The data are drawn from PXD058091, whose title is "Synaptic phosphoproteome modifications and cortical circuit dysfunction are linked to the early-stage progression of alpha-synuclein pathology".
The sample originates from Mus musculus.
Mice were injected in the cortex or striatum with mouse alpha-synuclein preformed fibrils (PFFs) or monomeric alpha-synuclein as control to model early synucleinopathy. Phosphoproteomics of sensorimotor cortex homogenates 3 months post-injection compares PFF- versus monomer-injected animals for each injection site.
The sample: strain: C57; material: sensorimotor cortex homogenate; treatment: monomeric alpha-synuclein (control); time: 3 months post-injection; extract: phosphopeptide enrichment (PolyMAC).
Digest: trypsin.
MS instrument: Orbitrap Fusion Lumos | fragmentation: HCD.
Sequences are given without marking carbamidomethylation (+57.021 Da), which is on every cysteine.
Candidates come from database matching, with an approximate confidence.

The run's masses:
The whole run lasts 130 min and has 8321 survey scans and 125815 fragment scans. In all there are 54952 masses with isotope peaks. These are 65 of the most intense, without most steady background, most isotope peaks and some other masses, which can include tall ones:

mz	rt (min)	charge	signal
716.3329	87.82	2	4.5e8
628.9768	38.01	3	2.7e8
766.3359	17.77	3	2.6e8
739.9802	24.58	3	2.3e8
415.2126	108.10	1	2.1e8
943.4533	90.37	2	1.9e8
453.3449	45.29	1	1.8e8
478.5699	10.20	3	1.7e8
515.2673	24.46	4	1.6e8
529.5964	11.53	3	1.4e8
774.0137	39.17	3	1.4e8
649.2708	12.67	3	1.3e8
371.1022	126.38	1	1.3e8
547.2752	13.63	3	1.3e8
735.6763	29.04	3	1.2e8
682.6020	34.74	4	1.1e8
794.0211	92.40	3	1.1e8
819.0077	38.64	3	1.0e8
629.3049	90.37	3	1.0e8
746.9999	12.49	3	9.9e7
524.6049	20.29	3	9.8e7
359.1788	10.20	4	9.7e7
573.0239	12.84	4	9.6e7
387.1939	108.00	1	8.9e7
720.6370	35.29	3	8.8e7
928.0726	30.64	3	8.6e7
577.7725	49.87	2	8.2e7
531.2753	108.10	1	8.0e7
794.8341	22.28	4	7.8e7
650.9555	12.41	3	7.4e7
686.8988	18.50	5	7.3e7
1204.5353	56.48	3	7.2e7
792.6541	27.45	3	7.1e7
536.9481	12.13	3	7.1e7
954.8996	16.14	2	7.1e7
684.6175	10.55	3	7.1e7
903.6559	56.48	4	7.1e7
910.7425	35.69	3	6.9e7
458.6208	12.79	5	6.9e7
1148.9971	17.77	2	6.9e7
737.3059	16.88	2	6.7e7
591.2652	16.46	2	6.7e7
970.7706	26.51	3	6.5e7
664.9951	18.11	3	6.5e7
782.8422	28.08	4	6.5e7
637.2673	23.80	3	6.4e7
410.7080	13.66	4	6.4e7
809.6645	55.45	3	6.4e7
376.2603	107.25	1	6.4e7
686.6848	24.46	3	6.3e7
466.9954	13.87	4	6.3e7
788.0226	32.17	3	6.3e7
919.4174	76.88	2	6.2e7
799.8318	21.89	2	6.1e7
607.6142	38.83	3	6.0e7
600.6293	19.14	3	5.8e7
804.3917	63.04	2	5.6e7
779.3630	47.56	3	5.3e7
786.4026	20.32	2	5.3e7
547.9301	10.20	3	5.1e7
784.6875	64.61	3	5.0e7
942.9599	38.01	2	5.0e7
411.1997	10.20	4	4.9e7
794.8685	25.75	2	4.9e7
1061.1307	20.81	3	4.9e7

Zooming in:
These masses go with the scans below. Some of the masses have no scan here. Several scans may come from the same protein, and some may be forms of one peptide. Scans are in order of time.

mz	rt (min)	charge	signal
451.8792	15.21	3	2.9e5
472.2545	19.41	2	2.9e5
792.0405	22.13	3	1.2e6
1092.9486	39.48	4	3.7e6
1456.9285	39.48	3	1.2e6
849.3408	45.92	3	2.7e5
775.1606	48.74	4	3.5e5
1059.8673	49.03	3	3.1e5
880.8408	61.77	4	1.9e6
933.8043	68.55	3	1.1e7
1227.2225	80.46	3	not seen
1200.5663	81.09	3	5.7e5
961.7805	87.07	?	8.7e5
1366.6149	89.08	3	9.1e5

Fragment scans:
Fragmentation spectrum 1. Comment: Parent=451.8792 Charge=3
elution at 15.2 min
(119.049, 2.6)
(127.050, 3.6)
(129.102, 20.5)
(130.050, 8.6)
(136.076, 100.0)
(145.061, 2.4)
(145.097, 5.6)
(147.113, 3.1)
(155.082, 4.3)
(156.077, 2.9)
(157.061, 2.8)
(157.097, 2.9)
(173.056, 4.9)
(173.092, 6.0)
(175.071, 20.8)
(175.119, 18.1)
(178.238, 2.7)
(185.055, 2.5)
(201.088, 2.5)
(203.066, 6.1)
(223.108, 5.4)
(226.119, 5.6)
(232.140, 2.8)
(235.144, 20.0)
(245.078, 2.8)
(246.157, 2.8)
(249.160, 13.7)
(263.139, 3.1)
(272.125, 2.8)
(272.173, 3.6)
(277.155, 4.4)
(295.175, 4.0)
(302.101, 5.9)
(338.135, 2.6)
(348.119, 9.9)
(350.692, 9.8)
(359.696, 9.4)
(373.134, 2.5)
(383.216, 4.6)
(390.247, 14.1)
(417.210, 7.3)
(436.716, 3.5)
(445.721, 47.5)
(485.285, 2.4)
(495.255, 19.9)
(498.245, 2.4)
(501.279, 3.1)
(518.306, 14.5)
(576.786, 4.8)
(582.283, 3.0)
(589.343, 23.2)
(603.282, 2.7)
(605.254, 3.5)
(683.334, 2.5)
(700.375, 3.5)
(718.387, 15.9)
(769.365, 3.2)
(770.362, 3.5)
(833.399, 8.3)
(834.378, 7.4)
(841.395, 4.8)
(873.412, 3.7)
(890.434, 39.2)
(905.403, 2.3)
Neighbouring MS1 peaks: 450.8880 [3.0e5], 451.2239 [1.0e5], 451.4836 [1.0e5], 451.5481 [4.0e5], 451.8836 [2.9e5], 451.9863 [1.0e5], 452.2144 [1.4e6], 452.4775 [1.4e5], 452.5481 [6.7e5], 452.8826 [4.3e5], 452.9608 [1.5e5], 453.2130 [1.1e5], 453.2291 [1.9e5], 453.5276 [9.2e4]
Assignments: -
Candidate sequences: unidentified

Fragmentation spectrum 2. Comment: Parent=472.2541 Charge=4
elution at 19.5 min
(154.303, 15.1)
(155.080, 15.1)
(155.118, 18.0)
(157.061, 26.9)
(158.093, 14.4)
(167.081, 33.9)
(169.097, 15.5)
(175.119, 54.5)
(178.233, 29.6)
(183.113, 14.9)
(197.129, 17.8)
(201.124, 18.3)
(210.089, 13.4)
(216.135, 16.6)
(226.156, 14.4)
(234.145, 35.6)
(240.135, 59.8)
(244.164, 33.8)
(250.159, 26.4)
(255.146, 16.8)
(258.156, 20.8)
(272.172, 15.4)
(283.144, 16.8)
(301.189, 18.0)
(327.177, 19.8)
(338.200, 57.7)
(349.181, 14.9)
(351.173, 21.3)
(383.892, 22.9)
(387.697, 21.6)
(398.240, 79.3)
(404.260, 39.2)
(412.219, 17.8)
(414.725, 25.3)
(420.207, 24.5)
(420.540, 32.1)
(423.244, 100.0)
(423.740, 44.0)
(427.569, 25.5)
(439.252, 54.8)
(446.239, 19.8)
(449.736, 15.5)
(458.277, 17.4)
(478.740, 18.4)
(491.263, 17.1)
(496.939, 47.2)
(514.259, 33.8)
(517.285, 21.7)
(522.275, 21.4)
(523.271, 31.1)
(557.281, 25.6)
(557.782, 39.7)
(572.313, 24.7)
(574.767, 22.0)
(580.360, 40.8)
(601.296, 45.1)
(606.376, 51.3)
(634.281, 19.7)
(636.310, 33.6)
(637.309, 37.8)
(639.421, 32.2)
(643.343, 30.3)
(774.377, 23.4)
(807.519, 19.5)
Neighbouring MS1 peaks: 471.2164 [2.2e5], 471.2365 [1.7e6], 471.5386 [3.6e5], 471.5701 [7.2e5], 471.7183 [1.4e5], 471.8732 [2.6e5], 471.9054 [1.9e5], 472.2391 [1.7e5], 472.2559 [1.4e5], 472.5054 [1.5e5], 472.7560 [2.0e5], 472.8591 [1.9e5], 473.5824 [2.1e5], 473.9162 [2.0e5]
Assignments: 244.164: y(2); 301.189: y(3); 398.240: y(4); 639.421: y(6); 807.519: y(8); 404.260: y(8)²⁺; 383.892: y(12)³⁺; 258.156: b(2); 226.156: y(2)-H2O; 327.177: b(3)-H3PO4; 412.219: b(8)-H3PO4²⁺; 491.263: b(10)-H3PO4²⁺
Candidate sequences:
- RTS(ph)PSKPSSAPALKPGPK, probability 75%
- RTSPS(ph)KPSSAPALKPGPK, probability 10%
- RTSPSKPS(ph)SAPALKPGPK, probability 5%
Too few site-determining ions to place the modification firmly.

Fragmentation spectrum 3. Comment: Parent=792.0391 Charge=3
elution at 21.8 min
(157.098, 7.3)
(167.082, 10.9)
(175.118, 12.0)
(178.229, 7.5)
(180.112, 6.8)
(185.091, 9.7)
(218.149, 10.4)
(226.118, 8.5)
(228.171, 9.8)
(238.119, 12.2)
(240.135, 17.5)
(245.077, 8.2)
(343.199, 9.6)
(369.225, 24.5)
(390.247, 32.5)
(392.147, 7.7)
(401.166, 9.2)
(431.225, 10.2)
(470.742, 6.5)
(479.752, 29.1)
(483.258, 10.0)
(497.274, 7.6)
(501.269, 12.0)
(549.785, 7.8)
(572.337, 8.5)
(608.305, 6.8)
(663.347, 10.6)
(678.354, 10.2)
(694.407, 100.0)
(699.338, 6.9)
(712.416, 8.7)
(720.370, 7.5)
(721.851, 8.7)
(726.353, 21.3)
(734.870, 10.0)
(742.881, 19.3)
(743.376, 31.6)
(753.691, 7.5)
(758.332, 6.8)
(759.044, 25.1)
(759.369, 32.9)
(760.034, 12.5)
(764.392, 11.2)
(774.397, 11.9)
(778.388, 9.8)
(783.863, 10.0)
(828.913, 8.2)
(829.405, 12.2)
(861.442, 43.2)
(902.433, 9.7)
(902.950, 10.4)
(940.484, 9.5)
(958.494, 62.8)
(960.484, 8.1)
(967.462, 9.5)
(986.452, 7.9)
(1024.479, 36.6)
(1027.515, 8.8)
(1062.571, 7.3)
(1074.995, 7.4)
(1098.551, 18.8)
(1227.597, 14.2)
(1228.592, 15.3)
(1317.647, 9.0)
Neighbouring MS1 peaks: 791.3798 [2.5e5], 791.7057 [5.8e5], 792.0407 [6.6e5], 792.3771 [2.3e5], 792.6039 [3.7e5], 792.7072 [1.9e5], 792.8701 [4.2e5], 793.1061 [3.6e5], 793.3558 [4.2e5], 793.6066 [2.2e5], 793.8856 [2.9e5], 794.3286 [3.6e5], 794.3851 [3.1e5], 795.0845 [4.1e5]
Assignments: 175.118: y(1); 157.098: b(2); 1227.597: b(11); 678.354: b(12)²⁺; 828.913: b(15)²⁺; 226.118: b(3)-H2O; 861.442: b(8)-NH3; 759.044: prec-H3PO4³⁺; 1228.592: b(11) M+1
Candidate sequences:
- VGSFQLFVEGYKDADY(ph)WLR via the M+1 peak, probability 15%
- VGSFQLFVEGY(ph)KDADYWLR via the M+1 peak, probability 10%
Too few site-determining ions to place the modification firmly.

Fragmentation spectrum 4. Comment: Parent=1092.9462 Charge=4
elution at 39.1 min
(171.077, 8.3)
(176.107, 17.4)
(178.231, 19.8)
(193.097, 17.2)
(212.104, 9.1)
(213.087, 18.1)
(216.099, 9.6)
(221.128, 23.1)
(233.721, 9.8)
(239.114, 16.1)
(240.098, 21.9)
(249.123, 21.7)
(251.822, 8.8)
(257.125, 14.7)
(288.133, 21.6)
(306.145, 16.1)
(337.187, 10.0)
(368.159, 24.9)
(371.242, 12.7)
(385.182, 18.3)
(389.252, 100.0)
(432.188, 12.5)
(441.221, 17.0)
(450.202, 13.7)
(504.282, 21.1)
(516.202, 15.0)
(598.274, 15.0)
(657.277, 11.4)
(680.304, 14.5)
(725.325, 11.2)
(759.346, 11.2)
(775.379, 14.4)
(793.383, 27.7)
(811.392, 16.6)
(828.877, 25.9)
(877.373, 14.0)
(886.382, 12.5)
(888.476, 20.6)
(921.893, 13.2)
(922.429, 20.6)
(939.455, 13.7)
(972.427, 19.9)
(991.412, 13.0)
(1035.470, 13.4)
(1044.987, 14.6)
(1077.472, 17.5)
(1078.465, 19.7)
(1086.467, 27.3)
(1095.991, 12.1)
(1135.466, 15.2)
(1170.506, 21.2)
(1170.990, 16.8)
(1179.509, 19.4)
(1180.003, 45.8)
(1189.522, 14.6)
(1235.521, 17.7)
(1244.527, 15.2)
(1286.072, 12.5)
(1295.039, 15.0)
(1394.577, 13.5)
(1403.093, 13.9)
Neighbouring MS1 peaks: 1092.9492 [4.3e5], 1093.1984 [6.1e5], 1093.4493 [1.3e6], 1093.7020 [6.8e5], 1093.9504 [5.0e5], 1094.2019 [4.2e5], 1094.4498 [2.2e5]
Assignments: 389.252: y(4); 504.282: y(5); 888.476: y(8); 249.123: b(2); 306.145: b(3); 811.392: b(7); 939.455: b(8); 371.242: y(4)-H2O; 1135.466: y(22)-H3PO4²⁺; 288.133: b(3)-H2O; 680.304: b(6)-H2O; 793.383: b(7)-H2O; 922.429: b(8)-NH3; 221.128: a(2); 385.182: internal-QQQ
Candidate sequences:
- FTGYQTIQQQSSSETEGEGGNTADAS(ph)S(ph)EEEGDRVEDGKGK, probability 10%
- FTGYQTIQQQSSSETEGEGGNT(ph)ADASS(ph)EEEGDRVEDGKGK, probability 10%
- FTGYQTIQQQSSSETEGEGGNT(ph)ADAS(ph)SEEEGDRVEDGKGK, probability 5%
Too few site-determining ions to place the modification firmly.

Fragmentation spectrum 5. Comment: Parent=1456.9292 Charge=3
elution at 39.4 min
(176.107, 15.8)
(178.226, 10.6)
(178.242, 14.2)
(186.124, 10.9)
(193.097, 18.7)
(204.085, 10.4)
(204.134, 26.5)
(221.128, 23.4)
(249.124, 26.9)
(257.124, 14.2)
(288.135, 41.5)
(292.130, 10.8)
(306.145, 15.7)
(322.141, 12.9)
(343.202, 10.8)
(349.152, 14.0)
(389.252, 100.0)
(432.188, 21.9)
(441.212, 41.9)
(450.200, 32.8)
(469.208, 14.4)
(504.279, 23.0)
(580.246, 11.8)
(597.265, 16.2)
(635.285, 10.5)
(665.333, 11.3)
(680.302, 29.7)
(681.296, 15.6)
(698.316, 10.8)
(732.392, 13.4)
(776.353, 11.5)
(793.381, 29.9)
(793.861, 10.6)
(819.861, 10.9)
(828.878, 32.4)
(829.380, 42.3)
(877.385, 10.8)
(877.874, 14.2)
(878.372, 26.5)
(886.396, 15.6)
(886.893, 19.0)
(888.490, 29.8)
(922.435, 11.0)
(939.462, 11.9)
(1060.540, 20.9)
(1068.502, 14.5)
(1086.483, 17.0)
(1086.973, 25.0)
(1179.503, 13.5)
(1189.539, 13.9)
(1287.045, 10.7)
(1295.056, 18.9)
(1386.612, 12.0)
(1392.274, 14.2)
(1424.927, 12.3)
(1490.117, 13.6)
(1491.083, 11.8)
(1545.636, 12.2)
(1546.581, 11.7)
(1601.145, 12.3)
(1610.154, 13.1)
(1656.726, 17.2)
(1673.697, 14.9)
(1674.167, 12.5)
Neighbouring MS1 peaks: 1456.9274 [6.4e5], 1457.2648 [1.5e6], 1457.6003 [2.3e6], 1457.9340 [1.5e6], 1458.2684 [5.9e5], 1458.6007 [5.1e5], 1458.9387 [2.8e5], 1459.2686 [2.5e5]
Assignments: 204.134: y(2); 389.252: y(4); 504.279: y(5); 732.392: y(7); 888.490: y(8); 1060.540: y(10); 249.124: b(2); 306.145: b(3); 469.208: b(4); 597.265: b(5); 698.316: b(6); 939.462: b(8); 186.124: y(2)-H2O; 877.874: y(16)-H3PO4²⁺; 288.135: b(3)-H2O; 580.246: b(5)-NH3; 680.302: b(6)-H2O; 922.435: b(8)-NH3; 221.128: a(2); 441.212: a(4); 257.124: internal-QQ; 292.130: internal-YQ; 322.141: internal-TGY; 349.152: internal-GYQ; 450.200: internal-TGYQ; 878.372: y(16)-H3PO4²⁺ M+1
Candidate sequences:
- FTGYQTIQQQSSSETEGEGGNTADAS(ph)S(ph)EEEGDRVEDGKGK, probability 25%
- FTGYQTIQQQS(ph)SSETEGEGGNTADASS(ph)EEEGDRVEDGKGK, probability 5%
Too few site-determining ions to place the modification firmly.

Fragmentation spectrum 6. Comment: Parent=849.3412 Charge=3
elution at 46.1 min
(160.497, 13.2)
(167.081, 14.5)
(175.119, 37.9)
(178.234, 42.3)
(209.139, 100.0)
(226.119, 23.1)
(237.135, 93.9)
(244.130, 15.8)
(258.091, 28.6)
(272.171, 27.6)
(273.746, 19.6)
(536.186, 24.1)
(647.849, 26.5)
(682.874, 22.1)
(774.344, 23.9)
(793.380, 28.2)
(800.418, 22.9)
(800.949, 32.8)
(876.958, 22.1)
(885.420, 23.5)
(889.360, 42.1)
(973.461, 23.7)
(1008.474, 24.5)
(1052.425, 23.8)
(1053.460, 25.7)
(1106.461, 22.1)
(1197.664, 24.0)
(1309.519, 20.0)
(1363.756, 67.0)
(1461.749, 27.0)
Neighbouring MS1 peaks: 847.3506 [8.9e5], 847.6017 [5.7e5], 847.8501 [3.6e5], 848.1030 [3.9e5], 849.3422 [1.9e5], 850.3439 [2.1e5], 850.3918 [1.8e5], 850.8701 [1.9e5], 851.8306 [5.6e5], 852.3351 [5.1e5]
Assignments: 175.119: y(1); 272.171: y(2); 774.344: y(7); 889.360: y(8); 1052.425: y(9); 1309.519: y(11); 1106.461: b(10); 1008.474: b(10)-H3PO4
Candidate sequences:
- GS(ph)QVTHSSLEMPCYDSDDANPR, probability 45%
- GSQVT(ph)HSSLEMPCYDSDDANPR, probability 15%
- GSQVTHSS(ph)LEMPCYDSDDANPR, probability 10%
- GSQVTHS(ph)SLEMPCYDSDDANPR, probability 10%
Too few site-determining ions to place the modification firmly.

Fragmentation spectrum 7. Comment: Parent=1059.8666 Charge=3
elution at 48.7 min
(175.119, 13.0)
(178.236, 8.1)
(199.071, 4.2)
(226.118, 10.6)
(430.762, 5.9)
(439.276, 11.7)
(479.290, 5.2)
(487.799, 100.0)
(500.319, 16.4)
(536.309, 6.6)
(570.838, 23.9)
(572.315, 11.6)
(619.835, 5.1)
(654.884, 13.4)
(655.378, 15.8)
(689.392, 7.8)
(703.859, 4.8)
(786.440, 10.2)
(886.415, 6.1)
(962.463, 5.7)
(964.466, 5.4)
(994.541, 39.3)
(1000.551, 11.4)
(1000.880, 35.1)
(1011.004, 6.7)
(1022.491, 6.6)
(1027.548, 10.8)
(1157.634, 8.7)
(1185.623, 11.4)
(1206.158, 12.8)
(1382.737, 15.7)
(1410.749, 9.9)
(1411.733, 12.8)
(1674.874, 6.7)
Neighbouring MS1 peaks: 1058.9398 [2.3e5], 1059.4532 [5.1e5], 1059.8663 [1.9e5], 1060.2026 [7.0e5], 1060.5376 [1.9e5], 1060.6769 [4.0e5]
Assignments: 175.119: y(1); 439.276: y(8)²⁺; 487.799: y(9)²⁺; 619.835: y(11)²⁺; 703.859: y(13)²⁺; 572.315: b(6); 1185.623: b(13); 1410.749: b(15); 886.415: b(18)²⁺; 430.762: y(8)-NH3²⁺; 479.290: y(9)-NH3²⁺; 570.838: y(11)-H3PO4²⁺; 654.884: y(13)-H3PO4²⁺; 226.118: b(3)-H2O
Candidate sequences:
- AATATRPPGPPPAPQPPS(ph)PAPS(ph)PPPRPALAR, probability 90%

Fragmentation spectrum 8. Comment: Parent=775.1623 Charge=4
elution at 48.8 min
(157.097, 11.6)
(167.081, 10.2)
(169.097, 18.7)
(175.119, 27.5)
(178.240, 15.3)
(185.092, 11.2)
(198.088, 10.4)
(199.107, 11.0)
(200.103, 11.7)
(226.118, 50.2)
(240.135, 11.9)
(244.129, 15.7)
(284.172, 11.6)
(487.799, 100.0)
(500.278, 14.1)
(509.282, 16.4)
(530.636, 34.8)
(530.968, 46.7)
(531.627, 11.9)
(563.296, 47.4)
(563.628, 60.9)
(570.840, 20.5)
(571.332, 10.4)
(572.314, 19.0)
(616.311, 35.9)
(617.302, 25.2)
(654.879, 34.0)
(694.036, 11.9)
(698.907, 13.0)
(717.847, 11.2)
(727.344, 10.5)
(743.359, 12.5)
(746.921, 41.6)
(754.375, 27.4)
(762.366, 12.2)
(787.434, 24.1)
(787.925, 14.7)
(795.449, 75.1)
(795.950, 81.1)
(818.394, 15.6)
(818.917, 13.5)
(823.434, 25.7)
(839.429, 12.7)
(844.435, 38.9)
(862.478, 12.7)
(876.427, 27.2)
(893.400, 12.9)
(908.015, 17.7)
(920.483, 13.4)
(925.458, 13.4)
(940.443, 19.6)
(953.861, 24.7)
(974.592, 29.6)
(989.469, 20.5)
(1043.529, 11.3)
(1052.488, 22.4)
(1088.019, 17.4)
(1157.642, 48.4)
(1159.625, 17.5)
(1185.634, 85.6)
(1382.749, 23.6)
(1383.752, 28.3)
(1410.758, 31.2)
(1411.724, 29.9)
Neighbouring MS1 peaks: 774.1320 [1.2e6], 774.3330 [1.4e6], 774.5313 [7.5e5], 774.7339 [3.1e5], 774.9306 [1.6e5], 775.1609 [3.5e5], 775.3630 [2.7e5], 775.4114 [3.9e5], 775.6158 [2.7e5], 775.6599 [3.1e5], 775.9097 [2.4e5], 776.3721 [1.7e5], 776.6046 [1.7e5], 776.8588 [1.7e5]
Relative to scan 7, the neutral mass is about 79.96 Da lighter. Recurring here: scan 7's b(6), b(13), b(15), y(1) and y(9)²⁺.
Assignments: 175.119: y(1); 974.592: y(9); 487.799: y(9)²⁺; 844.435: y(16)²⁺; 563.296: y(16)³⁺; 244.129: b(3); 572.314: b(6); 823.434: b(9); 920.483: b(10); 509.282: b(11)²⁺; 1185.634: b(13); 1410.758: b(15); 570.840: y(11)-H3PO4²⁺; 654.879: y(13)-H3PO4²⁺; 746.921: y(15)-H3PO4²⁺; 795.449: y(16)-H3PO4²⁺; 908.015: y(18)-H3PO4²⁺; 226.118: b(3)-H2O; 500.278: b(11)-H2O²⁺; 1157.642: a(13); 1382.749: a(15); 157.097: internal-PS-CO; 167.081: internal-PS-H2O; 169.097: internal-PA; 185.092: internal-PS; 563.628: y(16)³⁺ M+1; 795.950: y(16)-H3PO4²⁺ M+1; 1383.752: a(15) M+1
Candidate sequences:
- AATATRPPGPPPAPQPPSPAPS(ph)PPPRPALAR, probability 90%

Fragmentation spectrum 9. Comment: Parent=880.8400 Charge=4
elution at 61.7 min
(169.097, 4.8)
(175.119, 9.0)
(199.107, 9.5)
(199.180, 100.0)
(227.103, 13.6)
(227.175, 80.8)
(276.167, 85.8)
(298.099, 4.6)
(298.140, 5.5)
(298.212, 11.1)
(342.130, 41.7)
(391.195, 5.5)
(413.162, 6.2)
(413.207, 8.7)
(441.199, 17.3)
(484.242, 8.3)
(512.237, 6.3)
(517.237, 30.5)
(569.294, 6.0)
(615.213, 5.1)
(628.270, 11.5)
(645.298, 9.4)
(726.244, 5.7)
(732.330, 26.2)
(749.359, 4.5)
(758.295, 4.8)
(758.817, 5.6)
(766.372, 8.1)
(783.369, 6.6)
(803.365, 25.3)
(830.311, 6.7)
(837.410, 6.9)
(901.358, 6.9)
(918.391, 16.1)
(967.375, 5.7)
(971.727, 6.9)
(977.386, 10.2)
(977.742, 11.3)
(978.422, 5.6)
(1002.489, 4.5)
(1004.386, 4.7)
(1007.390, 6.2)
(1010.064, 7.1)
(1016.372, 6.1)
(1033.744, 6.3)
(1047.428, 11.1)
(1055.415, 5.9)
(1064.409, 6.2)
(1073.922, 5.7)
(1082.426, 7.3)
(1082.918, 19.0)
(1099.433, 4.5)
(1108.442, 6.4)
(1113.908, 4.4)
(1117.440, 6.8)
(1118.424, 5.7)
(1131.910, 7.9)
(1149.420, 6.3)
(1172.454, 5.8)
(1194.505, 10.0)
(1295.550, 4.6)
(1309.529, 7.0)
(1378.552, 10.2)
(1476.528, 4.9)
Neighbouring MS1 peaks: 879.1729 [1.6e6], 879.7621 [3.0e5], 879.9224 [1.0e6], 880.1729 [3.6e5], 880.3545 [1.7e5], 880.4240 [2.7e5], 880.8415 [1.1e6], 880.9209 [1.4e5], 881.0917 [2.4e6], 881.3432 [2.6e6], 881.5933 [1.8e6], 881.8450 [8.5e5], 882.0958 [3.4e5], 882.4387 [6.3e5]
Assignments: 175.119: y(1); 276.167: y(2); 391.195: y(3); 615.213: y(5); 830.311: y(7); 1016.372: y(9); 227.175: b(2); 298.212: b(3); 517.237: y(5)-H3PO4; 645.298: y(6)-H3PO4; 726.244: y(6)-NH3; 732.330: y(7)-H3PO4; 803.365: y(8)-H3PO4; 918.391: y(9)-H3PO4; 1047.428: y(10)-H3PO4; 1194.505: y(11)-H3PO4; 1309.529: y(12)-H3PO4; 1476.528: y(13)-H3PO4; 199.180: a(2); 169.097: internal-AP; 199.107: internal-PE-CO; 227.103: internal-PE; 298.099: internal-CH; 298.140: internal-APE; 342.130: internal-PED; 441.199: internal-PEDV; 569.294: internal-PEDVK
Candidate sequences:
- LLAPEDVKQS(ph)PDEFCHS(ph)DFEDASQGS(ph)DTR, probability 80%

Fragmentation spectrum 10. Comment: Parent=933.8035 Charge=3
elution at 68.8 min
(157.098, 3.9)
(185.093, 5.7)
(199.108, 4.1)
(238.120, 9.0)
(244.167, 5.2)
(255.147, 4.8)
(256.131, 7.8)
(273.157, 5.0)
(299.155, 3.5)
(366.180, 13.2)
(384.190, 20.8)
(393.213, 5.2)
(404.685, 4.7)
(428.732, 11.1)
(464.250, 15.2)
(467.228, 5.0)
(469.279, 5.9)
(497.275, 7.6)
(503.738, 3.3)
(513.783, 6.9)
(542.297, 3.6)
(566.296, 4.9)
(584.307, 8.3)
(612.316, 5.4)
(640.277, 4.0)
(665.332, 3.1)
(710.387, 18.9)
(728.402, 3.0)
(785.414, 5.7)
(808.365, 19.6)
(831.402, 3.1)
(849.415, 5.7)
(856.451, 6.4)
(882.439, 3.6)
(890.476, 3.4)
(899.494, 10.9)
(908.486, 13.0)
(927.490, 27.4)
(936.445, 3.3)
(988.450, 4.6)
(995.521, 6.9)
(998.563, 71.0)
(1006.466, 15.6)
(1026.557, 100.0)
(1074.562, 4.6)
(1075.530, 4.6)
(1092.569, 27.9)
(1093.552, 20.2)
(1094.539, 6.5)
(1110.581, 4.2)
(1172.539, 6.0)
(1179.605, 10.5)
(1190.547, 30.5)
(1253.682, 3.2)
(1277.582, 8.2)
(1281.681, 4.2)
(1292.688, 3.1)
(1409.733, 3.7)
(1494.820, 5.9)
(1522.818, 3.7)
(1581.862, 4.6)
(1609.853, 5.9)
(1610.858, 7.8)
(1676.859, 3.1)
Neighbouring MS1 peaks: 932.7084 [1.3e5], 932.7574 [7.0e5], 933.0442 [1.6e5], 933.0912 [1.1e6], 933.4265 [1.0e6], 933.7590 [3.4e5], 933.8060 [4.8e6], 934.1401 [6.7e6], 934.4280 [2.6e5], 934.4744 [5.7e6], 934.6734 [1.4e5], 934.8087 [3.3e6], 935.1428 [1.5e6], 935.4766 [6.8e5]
Assignments: 1026.557: y(8); 513.783: y(8)²⁺
Candidate sequences:
- VAAAAGSGPSPPCSPGHDRERQPLLDR via the M+1 peak, probability 45%

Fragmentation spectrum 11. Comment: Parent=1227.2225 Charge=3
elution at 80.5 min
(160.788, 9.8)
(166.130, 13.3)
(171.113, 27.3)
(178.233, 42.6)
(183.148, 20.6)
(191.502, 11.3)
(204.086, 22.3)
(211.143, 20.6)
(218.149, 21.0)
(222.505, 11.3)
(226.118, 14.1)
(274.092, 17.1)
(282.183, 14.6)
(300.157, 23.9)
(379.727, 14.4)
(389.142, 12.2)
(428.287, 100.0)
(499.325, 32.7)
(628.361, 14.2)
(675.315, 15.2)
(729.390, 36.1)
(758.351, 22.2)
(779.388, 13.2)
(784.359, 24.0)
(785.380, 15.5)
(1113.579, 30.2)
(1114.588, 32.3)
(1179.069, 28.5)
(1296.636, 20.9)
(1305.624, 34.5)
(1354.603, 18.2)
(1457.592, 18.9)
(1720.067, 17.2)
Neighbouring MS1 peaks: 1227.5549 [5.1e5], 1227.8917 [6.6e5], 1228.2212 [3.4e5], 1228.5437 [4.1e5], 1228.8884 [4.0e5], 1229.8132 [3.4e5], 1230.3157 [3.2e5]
Assignments: 218.149: y(2); 428.287: y(4); 499.325: y(5); 628.361: y(6); 1113.579: y(11); 171.113: b(2); 300.157: b(3); 675.315: b(6); 1354.603: y(25)-NH3²⁺; 282.183: internal-APL; 1114.588: y(11) M+1
Candidate sequences:
- VAEFNNVT(ph)PLSEEEVTSVKDMS(ph)PSAETEAPLAK, probability 45%
- VAEFNNVTPLSEEEVTS(ph)VKDMS(ph)PSAETEAPLAK, probability 10%
- VAEFNNVTPLS(ph)EEEVTSVKDMS(ph)PSAETEAPLAK, probability 10%
- VAEFNNVTPLSEEEVT(ph)SVKDMS(ph)PSAETEAPLAK, probability 5%
Too few site-determining ions to place the modification firmly.

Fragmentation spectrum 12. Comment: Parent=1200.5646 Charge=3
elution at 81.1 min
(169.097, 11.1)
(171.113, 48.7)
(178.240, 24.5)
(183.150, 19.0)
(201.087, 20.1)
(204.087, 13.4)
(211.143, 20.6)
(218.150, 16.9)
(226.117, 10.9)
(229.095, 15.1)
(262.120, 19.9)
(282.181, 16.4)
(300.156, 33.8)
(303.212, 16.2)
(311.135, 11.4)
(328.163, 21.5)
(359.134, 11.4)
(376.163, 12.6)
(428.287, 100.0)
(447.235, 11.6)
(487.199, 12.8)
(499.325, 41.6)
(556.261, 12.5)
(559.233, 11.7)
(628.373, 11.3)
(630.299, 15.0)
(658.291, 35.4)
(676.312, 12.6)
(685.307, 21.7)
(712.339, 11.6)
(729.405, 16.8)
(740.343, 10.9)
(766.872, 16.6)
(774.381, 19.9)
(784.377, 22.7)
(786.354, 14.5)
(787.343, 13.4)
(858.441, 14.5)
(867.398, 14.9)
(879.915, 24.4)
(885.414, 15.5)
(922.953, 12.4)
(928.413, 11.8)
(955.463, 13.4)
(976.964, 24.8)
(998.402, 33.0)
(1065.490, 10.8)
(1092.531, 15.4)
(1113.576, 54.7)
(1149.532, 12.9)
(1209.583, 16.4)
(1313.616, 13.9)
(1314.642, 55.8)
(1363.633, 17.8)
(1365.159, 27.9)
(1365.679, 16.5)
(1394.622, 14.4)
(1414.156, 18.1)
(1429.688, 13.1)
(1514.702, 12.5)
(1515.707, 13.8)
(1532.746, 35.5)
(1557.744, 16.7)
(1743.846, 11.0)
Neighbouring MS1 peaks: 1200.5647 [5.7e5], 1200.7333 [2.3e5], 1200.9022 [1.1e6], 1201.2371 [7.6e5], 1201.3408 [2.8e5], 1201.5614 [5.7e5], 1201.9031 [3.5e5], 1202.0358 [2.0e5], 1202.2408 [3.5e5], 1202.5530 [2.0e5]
Assignments: 218.150: y(2); 428.287: y(4); 499.325: y(5); 628.373: y(6); 1113.576: y(11); 171.113: b(2); 300.156: b(3); 774.381: b(7); 658.291: b(6)-NH3; 955.463: b(9)-NH3; 282.181: internal-APL; 328.163: internal-NNV; 376.163: internal-FNN; 556.261: internal-PLSEE; 685.307: internal-PLSEEE
Candidate sequences:
- VAEFNNVTPLSEEEVTSVKDMS(ph)PSAETEAPLAK, probability 50%
- VAEFNNVT(ph)PLSEEEVTSVKDMSPSAETEAPLAK, probability 25%
- VAEFNNVTPLS(ph)EEEVTSVKDMSPSAETEAPLAK, probability 5%
Too few site-determining ions to place the modification firmly.

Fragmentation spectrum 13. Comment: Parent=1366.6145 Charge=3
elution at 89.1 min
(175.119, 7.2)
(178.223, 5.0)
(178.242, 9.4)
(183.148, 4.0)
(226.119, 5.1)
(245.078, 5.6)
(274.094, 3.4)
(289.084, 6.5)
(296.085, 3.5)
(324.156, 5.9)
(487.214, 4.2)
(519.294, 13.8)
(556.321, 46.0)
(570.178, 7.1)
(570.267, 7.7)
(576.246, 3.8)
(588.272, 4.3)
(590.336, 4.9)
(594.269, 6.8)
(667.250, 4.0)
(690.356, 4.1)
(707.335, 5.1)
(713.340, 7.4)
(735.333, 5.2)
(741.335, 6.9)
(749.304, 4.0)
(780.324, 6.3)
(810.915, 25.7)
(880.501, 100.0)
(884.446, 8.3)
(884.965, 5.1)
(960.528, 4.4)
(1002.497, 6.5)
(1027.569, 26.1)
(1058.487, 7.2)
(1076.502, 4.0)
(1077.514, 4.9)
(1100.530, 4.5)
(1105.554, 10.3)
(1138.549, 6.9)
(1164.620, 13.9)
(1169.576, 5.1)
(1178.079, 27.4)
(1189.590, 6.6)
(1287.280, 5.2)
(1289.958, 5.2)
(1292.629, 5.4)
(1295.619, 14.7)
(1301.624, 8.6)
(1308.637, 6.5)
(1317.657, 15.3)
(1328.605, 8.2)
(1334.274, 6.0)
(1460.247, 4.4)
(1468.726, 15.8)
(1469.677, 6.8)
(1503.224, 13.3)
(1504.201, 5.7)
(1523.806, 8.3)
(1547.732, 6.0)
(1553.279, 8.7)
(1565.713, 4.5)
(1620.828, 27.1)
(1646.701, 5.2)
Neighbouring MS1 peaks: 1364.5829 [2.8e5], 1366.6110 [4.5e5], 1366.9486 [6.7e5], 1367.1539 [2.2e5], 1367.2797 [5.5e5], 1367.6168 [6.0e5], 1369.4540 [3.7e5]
Assignments: 175.119: y(1); 556.321: y(6); 880.501: y(9); 1027.569: y(10); 1164.620: y(11); 690.356: y(14)²⁺; 1620.828: y(17); 810.915: y(17)²⁺; 884.446: y(18)²⁺; 1178.079: y(23)²⁺; 1468.726: y(28)²⁺; 289.084: b(2); 1169.576: y(23)-NH3²⁺; 1503.224: y(29)-H3PO4²⁺; 226.119: internal-QP; 245.078: internal-DE; 324.156: internal-PPE; 735.333: internal-PPEYTF
Candidate sequences:
- (ac)-MDETS(ph)PLVS(ph)PERAQPPEYTFPSGSGAHFPQVPGGAVR, probability 75%
- (ac)-MDET(ph)SPLVS(ph)PERAQPPEYTFPSGSGAHFPQVPGGAVR, probability 10%
Too few site-determining ions to place the modification firmly.

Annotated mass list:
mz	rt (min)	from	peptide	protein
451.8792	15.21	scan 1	no label	-
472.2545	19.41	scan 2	RTS(ph)PSKPSSAPALKPGPK (site uncertain)	Map4
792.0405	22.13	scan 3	VGSFQLFVEGYKDADY(ph)WLR via the M+1 peak (only a guess)	Pi4k2a, if the peptide is right
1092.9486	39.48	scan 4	FTGYQTIQQQSSSETEGEGGNTADAS(ph)S(ph)EEEGDRVEDGKGK (only a guess)	Hdgfl3, if the peptide is right
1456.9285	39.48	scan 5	FTGYQTIQQQSSSETEGEGGNTADAS(ph)S(ph)EEEGDRVEDGKGK (only a guess)	Hdgfl3, if the peptide is right
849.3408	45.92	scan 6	GS(ph)QVTHSSLEMPCYDSDDANPR (site uncertain)	Nav1
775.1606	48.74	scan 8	AATATRPPGPPPAPQPPSPAPS(ph)PPPRPALAR	Akt1s1
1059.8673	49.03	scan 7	AATATRPPGPPPAPQPPS(ph)PAPS(ph)PPPRPALAR	Akt1s1
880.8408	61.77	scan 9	LLAPEDVKQS(ph)PDEFCHS(ph)DFEDASQGS(ph)DTR (uncertain)	Kctd16, if the peptide is right
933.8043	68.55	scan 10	VAAAAGSGPSPPCSPGHDRERQPLLDR via the M+1 peak (only a guess)	Pi4k2a, if the peptide is right
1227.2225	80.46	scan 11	VAEFNNVT(ph)PLSEEEVTSVKDMS(ph)PSAETEAPLAK (only a guess)	Map4, if the peptide is right
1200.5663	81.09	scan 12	VAEFNNVTPLSEEEVTSVKDMS(ph)PSAETEAPLAK (uncertain)	Map4, if the peptide is right
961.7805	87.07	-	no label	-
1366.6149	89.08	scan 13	(ac)-MDETS(ph)PLVS(ph)PERAQPPEYTFPSGSGAHFPQVPGGAVR (site uncertain)	Pi4k2a